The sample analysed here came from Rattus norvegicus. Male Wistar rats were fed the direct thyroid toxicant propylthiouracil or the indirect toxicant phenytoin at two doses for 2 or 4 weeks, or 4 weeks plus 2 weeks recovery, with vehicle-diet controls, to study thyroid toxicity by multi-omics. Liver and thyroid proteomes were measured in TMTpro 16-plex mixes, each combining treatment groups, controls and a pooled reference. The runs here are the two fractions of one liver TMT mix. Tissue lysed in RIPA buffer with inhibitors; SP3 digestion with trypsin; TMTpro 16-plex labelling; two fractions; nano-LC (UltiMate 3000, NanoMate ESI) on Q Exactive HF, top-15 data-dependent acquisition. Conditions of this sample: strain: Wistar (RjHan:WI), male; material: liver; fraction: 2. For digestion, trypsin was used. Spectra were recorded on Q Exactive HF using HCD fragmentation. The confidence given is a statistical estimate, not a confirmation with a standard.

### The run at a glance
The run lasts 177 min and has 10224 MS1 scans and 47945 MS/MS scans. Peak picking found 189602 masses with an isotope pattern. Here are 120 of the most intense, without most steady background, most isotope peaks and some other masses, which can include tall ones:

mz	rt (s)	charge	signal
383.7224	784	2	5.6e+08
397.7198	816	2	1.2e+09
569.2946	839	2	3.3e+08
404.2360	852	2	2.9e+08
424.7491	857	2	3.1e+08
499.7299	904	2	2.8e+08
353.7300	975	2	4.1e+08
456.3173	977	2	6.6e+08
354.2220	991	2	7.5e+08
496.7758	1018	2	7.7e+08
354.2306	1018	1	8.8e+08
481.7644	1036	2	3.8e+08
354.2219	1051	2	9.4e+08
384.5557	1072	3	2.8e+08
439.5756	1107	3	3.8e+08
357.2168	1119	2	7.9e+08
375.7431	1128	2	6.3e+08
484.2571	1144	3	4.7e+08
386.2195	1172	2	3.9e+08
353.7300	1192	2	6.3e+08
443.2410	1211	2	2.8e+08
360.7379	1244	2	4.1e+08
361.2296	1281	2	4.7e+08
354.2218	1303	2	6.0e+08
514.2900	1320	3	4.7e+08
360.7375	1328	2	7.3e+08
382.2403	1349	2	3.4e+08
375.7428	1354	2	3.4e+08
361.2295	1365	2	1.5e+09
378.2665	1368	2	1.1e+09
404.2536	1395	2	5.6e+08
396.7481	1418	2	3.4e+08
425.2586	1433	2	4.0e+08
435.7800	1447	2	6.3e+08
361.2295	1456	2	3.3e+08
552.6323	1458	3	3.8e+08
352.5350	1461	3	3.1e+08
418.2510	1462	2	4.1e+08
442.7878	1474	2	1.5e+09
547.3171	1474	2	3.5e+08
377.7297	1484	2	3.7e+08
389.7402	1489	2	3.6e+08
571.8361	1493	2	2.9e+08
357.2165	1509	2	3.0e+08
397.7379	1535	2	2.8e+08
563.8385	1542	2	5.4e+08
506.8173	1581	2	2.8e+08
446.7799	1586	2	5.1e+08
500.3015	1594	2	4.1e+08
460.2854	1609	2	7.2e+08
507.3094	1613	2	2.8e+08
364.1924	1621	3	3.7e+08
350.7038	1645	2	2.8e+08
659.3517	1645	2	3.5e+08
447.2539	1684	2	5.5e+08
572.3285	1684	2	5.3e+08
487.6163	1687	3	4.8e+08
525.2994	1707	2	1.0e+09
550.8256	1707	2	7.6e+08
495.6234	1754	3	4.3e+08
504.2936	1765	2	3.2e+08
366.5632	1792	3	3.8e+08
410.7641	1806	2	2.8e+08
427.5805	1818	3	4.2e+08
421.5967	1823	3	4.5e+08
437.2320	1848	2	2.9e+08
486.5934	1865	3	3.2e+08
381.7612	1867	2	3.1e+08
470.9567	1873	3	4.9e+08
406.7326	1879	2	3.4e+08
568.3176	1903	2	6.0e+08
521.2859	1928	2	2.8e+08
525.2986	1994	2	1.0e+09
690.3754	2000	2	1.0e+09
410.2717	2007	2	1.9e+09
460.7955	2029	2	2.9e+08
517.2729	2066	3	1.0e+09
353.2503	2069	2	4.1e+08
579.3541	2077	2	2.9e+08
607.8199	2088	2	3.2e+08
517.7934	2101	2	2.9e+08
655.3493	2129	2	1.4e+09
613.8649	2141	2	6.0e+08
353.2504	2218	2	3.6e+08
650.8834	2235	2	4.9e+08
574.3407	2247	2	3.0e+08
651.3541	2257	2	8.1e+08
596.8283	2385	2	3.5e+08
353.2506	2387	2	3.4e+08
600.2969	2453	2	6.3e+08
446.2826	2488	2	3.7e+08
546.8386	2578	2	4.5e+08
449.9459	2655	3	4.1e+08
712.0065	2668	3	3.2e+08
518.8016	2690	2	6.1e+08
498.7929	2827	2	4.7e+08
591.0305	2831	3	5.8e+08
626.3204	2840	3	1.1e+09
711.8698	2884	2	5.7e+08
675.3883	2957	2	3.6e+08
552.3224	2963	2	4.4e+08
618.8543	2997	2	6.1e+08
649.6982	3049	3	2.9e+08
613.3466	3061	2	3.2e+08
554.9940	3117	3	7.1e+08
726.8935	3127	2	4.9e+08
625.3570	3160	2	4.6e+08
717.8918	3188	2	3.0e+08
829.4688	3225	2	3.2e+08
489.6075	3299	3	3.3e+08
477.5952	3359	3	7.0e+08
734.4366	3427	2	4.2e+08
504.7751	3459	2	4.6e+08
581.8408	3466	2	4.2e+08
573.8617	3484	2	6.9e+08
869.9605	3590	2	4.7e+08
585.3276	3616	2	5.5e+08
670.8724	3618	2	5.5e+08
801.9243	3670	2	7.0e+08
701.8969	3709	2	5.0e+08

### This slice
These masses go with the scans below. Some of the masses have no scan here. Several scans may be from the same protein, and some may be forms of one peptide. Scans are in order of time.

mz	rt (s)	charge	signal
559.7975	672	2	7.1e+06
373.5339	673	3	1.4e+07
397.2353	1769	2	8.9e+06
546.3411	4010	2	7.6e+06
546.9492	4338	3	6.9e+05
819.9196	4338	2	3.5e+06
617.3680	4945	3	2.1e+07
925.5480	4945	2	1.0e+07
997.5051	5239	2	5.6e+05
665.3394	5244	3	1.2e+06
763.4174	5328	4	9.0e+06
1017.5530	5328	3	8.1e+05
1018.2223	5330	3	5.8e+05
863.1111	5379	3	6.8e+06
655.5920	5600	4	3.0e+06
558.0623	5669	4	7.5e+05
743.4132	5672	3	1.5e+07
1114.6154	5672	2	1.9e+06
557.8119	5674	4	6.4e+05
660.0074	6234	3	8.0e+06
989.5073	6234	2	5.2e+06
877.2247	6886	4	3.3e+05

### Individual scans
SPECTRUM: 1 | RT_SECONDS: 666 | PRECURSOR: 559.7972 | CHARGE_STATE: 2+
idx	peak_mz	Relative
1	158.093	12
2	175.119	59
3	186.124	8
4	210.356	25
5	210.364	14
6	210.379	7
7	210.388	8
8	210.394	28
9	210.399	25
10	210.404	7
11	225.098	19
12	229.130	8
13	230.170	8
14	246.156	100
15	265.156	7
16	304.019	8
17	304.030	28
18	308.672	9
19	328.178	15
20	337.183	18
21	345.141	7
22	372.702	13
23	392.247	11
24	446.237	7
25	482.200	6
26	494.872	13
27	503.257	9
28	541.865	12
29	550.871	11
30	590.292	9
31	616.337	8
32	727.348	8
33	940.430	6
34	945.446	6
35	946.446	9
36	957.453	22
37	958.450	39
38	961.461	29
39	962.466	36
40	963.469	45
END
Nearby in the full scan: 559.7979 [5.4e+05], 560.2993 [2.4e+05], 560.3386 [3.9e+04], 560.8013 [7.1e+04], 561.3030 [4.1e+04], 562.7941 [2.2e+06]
Annotation: y1-NH3 (158.093); y1 (175.119); y2-NH3 (229.130); y2 (246.156); b4-H2O^2+ (328.178); b4^2+ (337.183); SGAE internal (345.141); b5^2+ (372.702); b1 (392.247); y4 (446.237); y5 (503.257); y6 (590.292); b3 (616.337); y7 (727.348)
Best candidate: [+304.2071]-SHSGAEAR [0.99]

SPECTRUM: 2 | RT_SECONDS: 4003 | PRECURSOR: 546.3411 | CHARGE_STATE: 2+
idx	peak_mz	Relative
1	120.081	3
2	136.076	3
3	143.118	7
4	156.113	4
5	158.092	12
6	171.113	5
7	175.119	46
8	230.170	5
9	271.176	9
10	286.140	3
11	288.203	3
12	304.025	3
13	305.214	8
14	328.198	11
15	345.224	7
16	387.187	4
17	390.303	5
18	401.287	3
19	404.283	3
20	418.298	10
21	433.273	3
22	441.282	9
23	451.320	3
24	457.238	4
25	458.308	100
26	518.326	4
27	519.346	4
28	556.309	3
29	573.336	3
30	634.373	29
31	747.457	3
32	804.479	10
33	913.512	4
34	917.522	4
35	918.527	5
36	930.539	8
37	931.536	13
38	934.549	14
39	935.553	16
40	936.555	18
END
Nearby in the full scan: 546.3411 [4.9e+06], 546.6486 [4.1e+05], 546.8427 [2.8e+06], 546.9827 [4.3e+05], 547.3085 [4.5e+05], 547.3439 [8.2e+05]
Annotation: IG-CO internal (143.118); y1-NH3 (158.092); IG internal (171.113); y1 (175.119); y2-NH3 (271.176); DIG internal (286.140); y2 (288.203); cleaved tag (305.214); y3-NH3 (328.198); y3 (345.224); TDIG internal (387.187); a1 (390.303); b1 (418.298); y4-NH3 (441.282); y4 (458.308); b2 (519.346); y5-NH3 (556.309); y5 (573.336); b3 (634.373); b4 (747.457); b5 (804.479)
Best candidate: [+304.2071]-LTDIGIR [0.99]

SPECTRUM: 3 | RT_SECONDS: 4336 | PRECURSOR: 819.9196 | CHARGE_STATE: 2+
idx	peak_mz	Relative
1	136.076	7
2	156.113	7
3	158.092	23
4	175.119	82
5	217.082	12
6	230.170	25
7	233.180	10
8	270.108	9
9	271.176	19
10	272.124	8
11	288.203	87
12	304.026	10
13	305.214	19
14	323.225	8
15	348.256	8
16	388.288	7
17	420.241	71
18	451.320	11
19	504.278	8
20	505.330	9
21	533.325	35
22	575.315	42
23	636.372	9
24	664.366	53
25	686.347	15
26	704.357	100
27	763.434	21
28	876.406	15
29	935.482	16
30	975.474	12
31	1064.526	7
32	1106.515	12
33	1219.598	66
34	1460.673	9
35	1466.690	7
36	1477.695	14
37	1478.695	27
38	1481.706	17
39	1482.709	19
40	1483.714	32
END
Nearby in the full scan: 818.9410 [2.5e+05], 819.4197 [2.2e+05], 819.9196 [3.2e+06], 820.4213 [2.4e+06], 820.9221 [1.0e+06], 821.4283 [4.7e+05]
Annotation: y1-NH3 (158.092); y1 (175.119); SE internal (217.082); y2-NH3 (271.176); VGD internal (272.124); y2 (288.203); cleaved tag (305.214); b1 (420.241); y4 (504.278); a2 (505.330); b2 (533.325); y5 (575.315); a3 (636.372); b3 (664.366); y6-H2O (686.347); y6 (704.357); b4 (763.434); y8 (876.406); b6 (935.482); y9 (975.474); b7 (1064.526); y10 (1106.515); y11 (1219.598)
Best candidate: [+304.2071]-DLMVGDEASELR [0.99]

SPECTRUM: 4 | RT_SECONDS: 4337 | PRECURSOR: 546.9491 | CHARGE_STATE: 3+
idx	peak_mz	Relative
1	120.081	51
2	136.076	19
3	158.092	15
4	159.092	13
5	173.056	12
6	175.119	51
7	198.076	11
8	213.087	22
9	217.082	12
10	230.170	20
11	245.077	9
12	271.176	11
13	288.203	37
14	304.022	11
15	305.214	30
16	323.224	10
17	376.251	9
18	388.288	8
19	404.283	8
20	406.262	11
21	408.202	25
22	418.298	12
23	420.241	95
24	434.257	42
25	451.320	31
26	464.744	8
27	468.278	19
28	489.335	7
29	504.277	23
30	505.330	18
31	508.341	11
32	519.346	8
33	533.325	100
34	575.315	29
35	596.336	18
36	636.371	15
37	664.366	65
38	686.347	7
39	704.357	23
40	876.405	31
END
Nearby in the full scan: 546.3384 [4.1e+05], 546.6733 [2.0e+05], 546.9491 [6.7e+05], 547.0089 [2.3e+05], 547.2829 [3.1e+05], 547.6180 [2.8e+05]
Same neutral mass as scan 3, at another charge and at about the same time. Shared peaks include that scan's b2, b3, y1, y2, y4, y5, y6 and y8.
Annotation: y1-NH3 (158.092); GD internal (173.056); y1 (175.119); SE internal (217.082); DE internal (245.077); y2-NH3 (271.176); y2 (288.203); cleaved tag (305.214); b1 (420.241); y4 (504.277); a2 (505.330); b2 (533.325); y5 (575.315); a3 (636.371); b3 (664.366); y6-H2O (686.347); y6 (704.357); y8 (876.405)
Best candidate: [+304.2071]-DLMVGDEASELR [0.99]

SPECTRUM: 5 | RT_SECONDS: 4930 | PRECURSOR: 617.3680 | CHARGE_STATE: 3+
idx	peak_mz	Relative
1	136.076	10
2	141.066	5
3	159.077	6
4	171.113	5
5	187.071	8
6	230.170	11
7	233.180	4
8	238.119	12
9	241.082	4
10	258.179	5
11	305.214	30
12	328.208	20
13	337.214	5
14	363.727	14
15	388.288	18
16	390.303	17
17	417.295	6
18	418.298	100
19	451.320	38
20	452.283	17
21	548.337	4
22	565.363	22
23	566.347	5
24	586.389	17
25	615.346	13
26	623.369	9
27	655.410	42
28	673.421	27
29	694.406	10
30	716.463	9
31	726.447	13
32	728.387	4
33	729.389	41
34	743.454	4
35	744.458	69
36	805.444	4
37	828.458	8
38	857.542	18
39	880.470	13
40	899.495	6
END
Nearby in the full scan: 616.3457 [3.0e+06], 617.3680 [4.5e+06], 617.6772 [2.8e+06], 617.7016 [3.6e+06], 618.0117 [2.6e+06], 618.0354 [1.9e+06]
Annotation: AS-H2O internal (141.066); AS internal (159.077); LG internal (171.113); GE internal (187.071); cleaved tag (305.214); a1 (390.303); b1 (418.298); y1 (451.320); y2-NH3 (548.337); y2 (565.363); b3 (586.389); b4-H2O (655.410); b4 (673.421); y3 (694.406); a5 (716.463); b5-H2O (726.447); b5 (744.458); y4-H2O (805.444); b6 (857.542); y5 (880.470)
Best candidate: [+304.2071]-LPASALLGEENK[+304.2071] [0.99]
Likely co-fragmented peptide: [+304.2071]-FYNVALDTGDK[+304.2071] [z=3] - y2 (566.347); b2 (615.346); y3 (623.369); b3 (729.389); b4 (828.458); b5 (899.495)

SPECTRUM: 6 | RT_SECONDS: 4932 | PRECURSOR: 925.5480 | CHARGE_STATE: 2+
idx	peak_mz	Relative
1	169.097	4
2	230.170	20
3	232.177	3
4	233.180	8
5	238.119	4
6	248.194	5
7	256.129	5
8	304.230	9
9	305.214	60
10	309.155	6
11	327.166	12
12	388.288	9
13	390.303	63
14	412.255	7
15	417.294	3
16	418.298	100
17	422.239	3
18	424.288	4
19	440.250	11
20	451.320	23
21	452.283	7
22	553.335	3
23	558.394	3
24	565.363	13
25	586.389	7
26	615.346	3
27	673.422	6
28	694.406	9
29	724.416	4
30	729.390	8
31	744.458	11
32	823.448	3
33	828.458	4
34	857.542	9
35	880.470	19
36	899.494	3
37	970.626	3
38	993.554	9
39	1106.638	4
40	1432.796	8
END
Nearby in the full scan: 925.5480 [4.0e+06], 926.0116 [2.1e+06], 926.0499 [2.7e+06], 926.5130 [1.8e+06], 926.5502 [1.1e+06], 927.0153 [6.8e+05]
Same neutral mass as scan 5, at another charge and at about the same time. The peaks in common include that scan's b3, b4, b5, b6, y1, y2, y3 and y5.
Annotation: PA internal (169.097); PAS-H2O internal (238.119); PAS internal (256.129); cleaved tag (305.214); PASA internal (327.166); a1 (390.303); b1 (418.298); PASAL internal (440.250); y1 (451.320); PASALL internal (553.335); a3 (558.394); y2 (565.363); b3 (586.389); b4 (673.422); y3 (694.406); b5 (744.458); y4 (823.448); b6 (857.542); y5 (880.470); b7 (970.626); y6 (993.554); y7 (1106.638); y11 (1432.796)
Best candidate: [+304.2071]-LPASALLGEENK[+304.2071] [0.99]

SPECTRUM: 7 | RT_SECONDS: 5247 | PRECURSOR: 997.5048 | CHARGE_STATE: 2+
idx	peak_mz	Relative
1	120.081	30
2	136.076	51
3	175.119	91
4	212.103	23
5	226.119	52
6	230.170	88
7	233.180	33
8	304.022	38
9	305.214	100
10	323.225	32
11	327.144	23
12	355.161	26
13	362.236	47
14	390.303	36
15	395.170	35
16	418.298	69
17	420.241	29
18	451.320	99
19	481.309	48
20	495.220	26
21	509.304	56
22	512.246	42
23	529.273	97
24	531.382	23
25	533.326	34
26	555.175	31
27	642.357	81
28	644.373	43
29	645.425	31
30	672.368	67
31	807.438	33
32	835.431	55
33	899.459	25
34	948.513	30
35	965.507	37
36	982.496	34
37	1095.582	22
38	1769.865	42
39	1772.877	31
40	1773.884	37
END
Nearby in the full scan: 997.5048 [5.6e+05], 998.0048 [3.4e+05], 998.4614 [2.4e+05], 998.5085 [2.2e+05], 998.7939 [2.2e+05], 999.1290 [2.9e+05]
Annotation: Imm-F (120.081); Imm-Y (136.076); y1 (175.119); PQ internal (226.119); cleaved tag (305.214); PQE internal (355.161); b1 (362.236); a2 (481.309); b2 (509.304); y4-NH3 (512.246); y4 (529.273); y5 (642.357); a3 (644.373); b3 (672.368); a4 (807.438); b4 (835.431); y7 (899.459); b5 (948.513); p-CH4SO^2+ (965.507); y8-CH4SO (982.496); y9-CH4SO (1095.582)
Best candidate: [+304.2071]-GFYYLM[+15.9949]QELPQER [0.99]

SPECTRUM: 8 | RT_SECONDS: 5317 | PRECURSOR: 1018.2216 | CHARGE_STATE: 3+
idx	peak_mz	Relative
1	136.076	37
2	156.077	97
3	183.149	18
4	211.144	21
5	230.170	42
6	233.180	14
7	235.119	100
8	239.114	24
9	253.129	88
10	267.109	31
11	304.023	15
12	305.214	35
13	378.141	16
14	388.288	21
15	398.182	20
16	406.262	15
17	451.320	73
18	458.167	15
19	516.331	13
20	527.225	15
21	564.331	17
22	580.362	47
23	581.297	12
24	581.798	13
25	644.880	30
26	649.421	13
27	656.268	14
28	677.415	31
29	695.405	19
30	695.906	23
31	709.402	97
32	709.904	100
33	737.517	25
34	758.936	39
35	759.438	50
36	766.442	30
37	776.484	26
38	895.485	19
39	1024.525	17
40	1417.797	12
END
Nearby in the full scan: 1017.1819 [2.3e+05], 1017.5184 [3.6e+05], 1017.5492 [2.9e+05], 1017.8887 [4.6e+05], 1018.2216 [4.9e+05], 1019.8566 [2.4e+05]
Annotation: Imm-Y (136.076); cleaved tag (305.214); PYH internal (398.182); y1 (451.320); b3^2+ (516.331); PYHE internal (527.225); y2 (580.362); y6^2+ (581.297); y6^2+ M+1 (581.798); b5^2+ (644.880); PYHEE internal (656.268); b6^2+ (709.402); b6^2+ M+1 (709.904); b1 (737.517); b7^2+ (758.936); b7^2+ M+1 (759.438); y3 (766.442); y4 (895.485); y5 (1024.525); b6 (1417.797)
Best candidate: [+304.2071]-K[+304.2071]FFQEEVIPYHEEWEK[+304.2071] selected as M+2 [0.99]

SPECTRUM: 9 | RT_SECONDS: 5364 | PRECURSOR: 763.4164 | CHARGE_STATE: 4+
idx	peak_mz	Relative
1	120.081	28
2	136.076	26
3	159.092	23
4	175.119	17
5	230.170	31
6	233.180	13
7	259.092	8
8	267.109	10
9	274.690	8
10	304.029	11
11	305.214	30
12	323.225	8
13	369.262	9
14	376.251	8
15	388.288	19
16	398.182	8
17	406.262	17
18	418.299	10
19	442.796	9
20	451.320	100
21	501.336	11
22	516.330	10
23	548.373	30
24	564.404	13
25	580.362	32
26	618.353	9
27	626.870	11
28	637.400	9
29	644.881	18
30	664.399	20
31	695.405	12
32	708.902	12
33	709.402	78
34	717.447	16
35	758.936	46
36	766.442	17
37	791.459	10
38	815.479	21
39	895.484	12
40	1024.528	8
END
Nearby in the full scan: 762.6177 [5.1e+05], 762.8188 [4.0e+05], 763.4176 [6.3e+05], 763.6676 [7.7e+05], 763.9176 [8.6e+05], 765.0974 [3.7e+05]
Annotation: Imm-F (120.081); Imm-Y (136.076); Imm-W (159.092); EE internal (259.092); HE internal (267.109); cleaved tag (305.214); b1^2+ (369.262); PYH internal (398.182); b2^2+ (442.796); y1 (451.320); b3^2+ (516.330); y2 (580.362); b5^2+ (644.881); b6^2+ (709.402); b7^2+ (758.936); y3 (766.442); b8^2+ (815.479); y4 (895.484); y5 (1024.528)
Best candidate: [+304.2071]-K[+304.2071]FFQEEVIPYHEEWEK[+304.2071] [0.99]

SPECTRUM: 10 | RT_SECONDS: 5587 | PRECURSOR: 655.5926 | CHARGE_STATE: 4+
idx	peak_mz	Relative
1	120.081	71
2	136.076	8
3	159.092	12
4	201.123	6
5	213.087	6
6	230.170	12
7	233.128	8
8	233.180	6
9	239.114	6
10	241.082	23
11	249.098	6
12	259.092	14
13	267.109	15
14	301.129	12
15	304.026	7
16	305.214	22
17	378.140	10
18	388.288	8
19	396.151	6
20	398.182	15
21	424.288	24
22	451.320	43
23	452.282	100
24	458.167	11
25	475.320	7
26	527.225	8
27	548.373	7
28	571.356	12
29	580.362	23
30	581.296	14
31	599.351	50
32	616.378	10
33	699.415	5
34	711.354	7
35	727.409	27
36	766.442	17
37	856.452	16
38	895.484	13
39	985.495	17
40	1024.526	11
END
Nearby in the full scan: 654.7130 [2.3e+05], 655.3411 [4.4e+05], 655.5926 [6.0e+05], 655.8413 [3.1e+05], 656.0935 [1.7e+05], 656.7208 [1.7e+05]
Annotation: Imm-F (120.081); Imm-Y (136.076); Imm-W (159.092); HE-CO internal (239.114); EE-H2O internal (241.082); HE-H2O internal (249.098); EE internal (259.092); HE internal (267.109); YH internal (301.129); cleaved tag (305.214); HEE-H2O internal (378.140); HEE internal (396.151); PYH internal (398.182); a1 (424.288); y1 (451.320); b1 (452.282); PYHE internal (527.225); a2 (571.356); y2 (580.362); y6^2+ (581.296); b2 (599.351); a3 (699.415); y8^2+ (711.354); b3 (727.409); y3 (766.442); b4 (856.452); y4 (895.484); b5 (985.495); y5 (1024.526)
Best candidate: [+304.2071]-FFQEEVIPYHEEWEK[+304.2071] selected as M+1 [0.99]

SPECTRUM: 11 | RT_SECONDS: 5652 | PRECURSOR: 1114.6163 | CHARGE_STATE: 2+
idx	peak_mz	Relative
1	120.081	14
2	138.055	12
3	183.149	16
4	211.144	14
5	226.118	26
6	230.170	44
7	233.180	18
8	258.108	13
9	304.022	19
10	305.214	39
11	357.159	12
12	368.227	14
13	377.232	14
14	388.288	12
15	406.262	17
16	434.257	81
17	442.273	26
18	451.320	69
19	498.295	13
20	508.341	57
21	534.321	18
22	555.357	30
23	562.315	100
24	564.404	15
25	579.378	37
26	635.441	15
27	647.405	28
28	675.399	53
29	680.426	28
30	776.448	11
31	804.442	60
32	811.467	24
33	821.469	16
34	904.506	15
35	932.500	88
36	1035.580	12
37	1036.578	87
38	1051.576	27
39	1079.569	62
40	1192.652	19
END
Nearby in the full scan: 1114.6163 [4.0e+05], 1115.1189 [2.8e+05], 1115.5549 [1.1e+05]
Annotation: Imm-F (120.081); IP-CO internal (183.149); IP internal (211.144); PQ internal (226.118); EQ internal (258.108); cleaved tag (305.214); PQM internal (357.159); a1 (406.262); b1 (434.257); y1 (451.320); y2 (508.341); a2 (534.321); b2 (562.315); y3 (579.378); a3 (647.405); b3 (675.399); y4 (680.426); a4 (776.448); b4 (804.442); y5 (811.467); a5 (904.506); b5 (932.500); y7 (1036.578); a6 (1051.576); b6 (1079.569); b7 (1192.652)
Best candidate: [+304.2071]-EQIEQFIPQMTAGK[+304.2071] [0.99]

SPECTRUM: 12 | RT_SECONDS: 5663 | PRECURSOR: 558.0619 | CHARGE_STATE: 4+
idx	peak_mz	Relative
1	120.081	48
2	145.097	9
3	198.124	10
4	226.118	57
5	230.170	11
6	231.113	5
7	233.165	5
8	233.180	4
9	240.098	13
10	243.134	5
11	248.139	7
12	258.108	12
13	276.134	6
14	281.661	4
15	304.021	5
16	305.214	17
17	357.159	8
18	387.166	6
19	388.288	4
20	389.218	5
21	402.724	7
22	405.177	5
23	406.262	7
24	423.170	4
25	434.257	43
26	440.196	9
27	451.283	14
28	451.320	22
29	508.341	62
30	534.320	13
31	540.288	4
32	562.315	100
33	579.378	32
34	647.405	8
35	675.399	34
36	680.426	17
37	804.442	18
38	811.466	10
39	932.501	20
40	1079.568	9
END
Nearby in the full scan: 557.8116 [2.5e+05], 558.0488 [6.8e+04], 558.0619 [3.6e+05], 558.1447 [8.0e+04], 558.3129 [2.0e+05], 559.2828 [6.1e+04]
Annotation: Imm-F (120.081); PQ-CO internal (198.124); PQ internal (226.118); EQ-H2O internal (240.098); IE internal (243.134); QF-CO internal (248.139); EQ internal (258.108); QF internal (276.134); cleaved tag (305.214); PQM internal (357.159); EQF-H2O internal (387.166); QFI internal (389.218); EQF internal (405.177); a1 (406.262); b1 (434.257); y1 (451.320); y2 (508.341); a2 (534.320); b2 (562.315); y3 (579.378); a3 (647.405); b3 (675.399); y4 (680.426); b4 (804.442); y5 (811.466); b5 (932.501); b6 (1079.568)
Best candidate: [+304.2071]-EQIEQFIPQMTAGK[+304.2071] selected as M+1 [0.99]

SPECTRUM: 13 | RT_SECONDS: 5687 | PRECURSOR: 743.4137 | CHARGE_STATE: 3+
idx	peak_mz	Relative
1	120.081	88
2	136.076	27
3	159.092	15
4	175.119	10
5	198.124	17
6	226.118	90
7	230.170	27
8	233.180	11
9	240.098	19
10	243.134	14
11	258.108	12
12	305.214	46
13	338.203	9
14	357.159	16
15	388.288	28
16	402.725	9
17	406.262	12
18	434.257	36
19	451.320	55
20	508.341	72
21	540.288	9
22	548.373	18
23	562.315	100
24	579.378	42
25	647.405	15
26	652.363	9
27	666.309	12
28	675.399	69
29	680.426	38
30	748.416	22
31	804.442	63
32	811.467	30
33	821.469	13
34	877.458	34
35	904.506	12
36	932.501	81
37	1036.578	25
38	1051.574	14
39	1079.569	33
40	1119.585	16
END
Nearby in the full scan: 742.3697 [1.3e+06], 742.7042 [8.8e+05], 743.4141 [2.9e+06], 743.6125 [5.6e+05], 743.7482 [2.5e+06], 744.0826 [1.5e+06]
The same neutral mass as scan 11, in a different charge state. The peaks in common include scan 11's b5, b6, y1, y2, y3, y4, y5 and y7.
Annotation: Imm-F (120.081); PQ-CO internal (198.124); PQ internal (226.118); EQ-H2O internal (240.098); IE internal (243.134); EQ internal (258.108); cleaved tag (305.214); PQM internal (357.159); a1 (406.262); b1 (434.257); y1 (451.320); y2 (508.341); b2 (562.315); y3 (579.378); a3 (647.405); b3 (675.399); y4 (680.426); b4 (804.442); y5 (811.467); a5 (904.506); b5 (932.501); y7 (1036.578); a6 (1051.574); b6 (1079.569)
Best candidate: [+304.2071]-EQIEQFIPQMTAGK[+304.2071] [0.99]

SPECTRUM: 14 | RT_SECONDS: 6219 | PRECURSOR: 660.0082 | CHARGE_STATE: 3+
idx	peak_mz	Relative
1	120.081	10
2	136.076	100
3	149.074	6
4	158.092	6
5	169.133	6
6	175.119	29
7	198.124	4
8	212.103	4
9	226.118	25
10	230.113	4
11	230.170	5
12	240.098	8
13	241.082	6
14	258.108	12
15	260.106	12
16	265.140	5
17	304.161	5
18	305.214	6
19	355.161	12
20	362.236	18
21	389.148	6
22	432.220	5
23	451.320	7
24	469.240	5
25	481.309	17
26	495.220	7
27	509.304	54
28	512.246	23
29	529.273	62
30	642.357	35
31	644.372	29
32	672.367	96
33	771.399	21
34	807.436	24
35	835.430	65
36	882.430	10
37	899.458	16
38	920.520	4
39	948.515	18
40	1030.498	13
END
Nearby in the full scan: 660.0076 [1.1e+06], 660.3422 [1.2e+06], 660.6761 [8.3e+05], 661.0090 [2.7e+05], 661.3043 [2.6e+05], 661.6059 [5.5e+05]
Relative to scan 7, this peptide measures about 15.99 Da lighter. Shared peaks include scan 7's b2, b3, b4, b5, y1, y4, y5 and y7.
Annotation: Imm-F (120.081); Imm-Y (136.076); y1-NH3 (158.092); y1 (175.119); PQ-CO internal (198.124); PQ internal (226.118); QE-CO internal (230.113); QE-H2O internal (240.098); QE internal (258.108); MQ internal (260.106); y4^2+ (265.140); y2 (304.161); cleaved tag (305.214); PQE internal (355.161); b1 (362.236); MQE internal (389.148); y3 (432.220); a2 (481.309); b2 (509.304); y4-NH3 (512.246); y4 (529.273); y5 (642.357); a3 (644.372); b3 (672.367); y6 (771.399); a4 (807.436); b4 (835.430); y7-NH3 (882.430); y7 (899.458); a5 (920.520); b5 (948.515); y8 (1030.498)
Best candidate: [+304.2071]-GFYYLMQELPQER [0.99]

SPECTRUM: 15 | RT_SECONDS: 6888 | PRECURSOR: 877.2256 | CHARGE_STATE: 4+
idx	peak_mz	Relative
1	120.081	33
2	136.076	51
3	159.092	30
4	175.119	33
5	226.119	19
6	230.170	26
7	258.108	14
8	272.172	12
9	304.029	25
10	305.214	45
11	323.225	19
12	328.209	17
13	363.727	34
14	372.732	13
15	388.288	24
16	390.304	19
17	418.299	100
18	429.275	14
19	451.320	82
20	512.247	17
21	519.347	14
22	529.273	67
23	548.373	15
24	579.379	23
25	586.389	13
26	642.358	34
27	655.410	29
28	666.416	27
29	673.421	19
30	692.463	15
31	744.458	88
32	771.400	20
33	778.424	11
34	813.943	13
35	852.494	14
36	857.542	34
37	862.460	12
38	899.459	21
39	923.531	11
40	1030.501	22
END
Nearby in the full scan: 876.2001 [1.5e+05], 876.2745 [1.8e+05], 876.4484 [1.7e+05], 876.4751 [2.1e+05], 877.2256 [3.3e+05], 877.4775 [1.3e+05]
Annotation: Imm-F (120.081); Imm-Y (136.076); y1 (175.119); PQ internal (226.119); QE internal (258.108); cleaved tag (305.214); a1 (390.304); b1 (418.299); y4-NH3 (512.247); y4 (529.273); b3 (586.389); y5 (642.358); b4-H2O (655.410); b4 (673.421); b5 (744.458); y6 (771.400); b6 (857.542); y7 (899.459); y8 (1030.501)
Best candidate: [+304.2071]-LPASALLGEENK[+304.2071]GFYYLMQELPQER selected as M+1 [0.90]

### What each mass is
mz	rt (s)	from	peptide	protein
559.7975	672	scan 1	[+304.2071]-SHSGAEAR	Acadl
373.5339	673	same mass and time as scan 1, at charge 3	[+304.2071]-SHSGAEAR	Acadl
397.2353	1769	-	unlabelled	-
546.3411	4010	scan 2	[+304.2071]-LTDIGIR	Acadl
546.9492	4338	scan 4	[+304.2071]-DLMVGDEASELR	Actr2
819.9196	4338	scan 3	[+304.2071]-DLMVGDEASELR	Actr2
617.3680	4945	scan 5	[+304.2071]-LPASALLGEENK[+304.2071]	Acadl
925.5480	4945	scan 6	[+304.2071]-LPASALLGEENK[+304.2071]	Acadl
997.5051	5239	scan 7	[+304.2071]-GFYYLM[+15.9949]QELPQER	Acadl
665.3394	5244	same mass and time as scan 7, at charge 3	[+304.2071]-GFYYLM[+15.9949]QELPQER	Acadl
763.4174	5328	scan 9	[+304.2071]-K[+304.2071]FFQEEVIPYHEEWEK[+304.2071]	Acadl
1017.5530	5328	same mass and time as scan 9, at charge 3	[+304.2071]-K[+304.2071]FFQEEVIPYHEEWEK[+304.2071]	Acadl
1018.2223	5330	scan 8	[+304.2071]-K[+304.2071]FFQEEVIPYHEEWEK[+304.2071] selected as M+2	Acadl
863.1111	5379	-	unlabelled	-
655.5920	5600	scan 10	[+304.2071]-FFQEEVIPYHEEWEK[+304.2071] selected as M+1	Acadl
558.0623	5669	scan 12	[+304.2071]-EQIEQFIPQMTAGK[+304.2071] selected as M+1	Acadl
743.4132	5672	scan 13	[+304.2071]-EQIEQFIPQMTAGK[+304.2071]	Acadl
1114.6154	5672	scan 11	[+304.2071]-EQIEQFIPQMTAGK[+304.2071]	Acadl
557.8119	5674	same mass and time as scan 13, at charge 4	[+304.2071]-EQIEQFIPQMTAGK[+304.2071]	Acadl
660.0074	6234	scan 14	[+304.2071]-GFYYLMQELPQER	Acadl
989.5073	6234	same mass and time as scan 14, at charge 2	[+304.2071]-GFYYLMQELPQER	Acadl
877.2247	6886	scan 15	[+304.2071]-LPASALLGEENK[+304.2071]GFYYLMQELPQER selected as M+1	Acadl

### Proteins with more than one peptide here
- Scans 1, 2, 5, 6, 7, 8, 9, 10, 11, 12, 13, 14 and 15: 8 peptides of Long-chain specific acyl-CoA dehydrogenase, mitochondrial (Acadl, P15650). These scans cover residues 28-35, 44-50, 66-81, 152-165 and 268-292 of its 430 residues.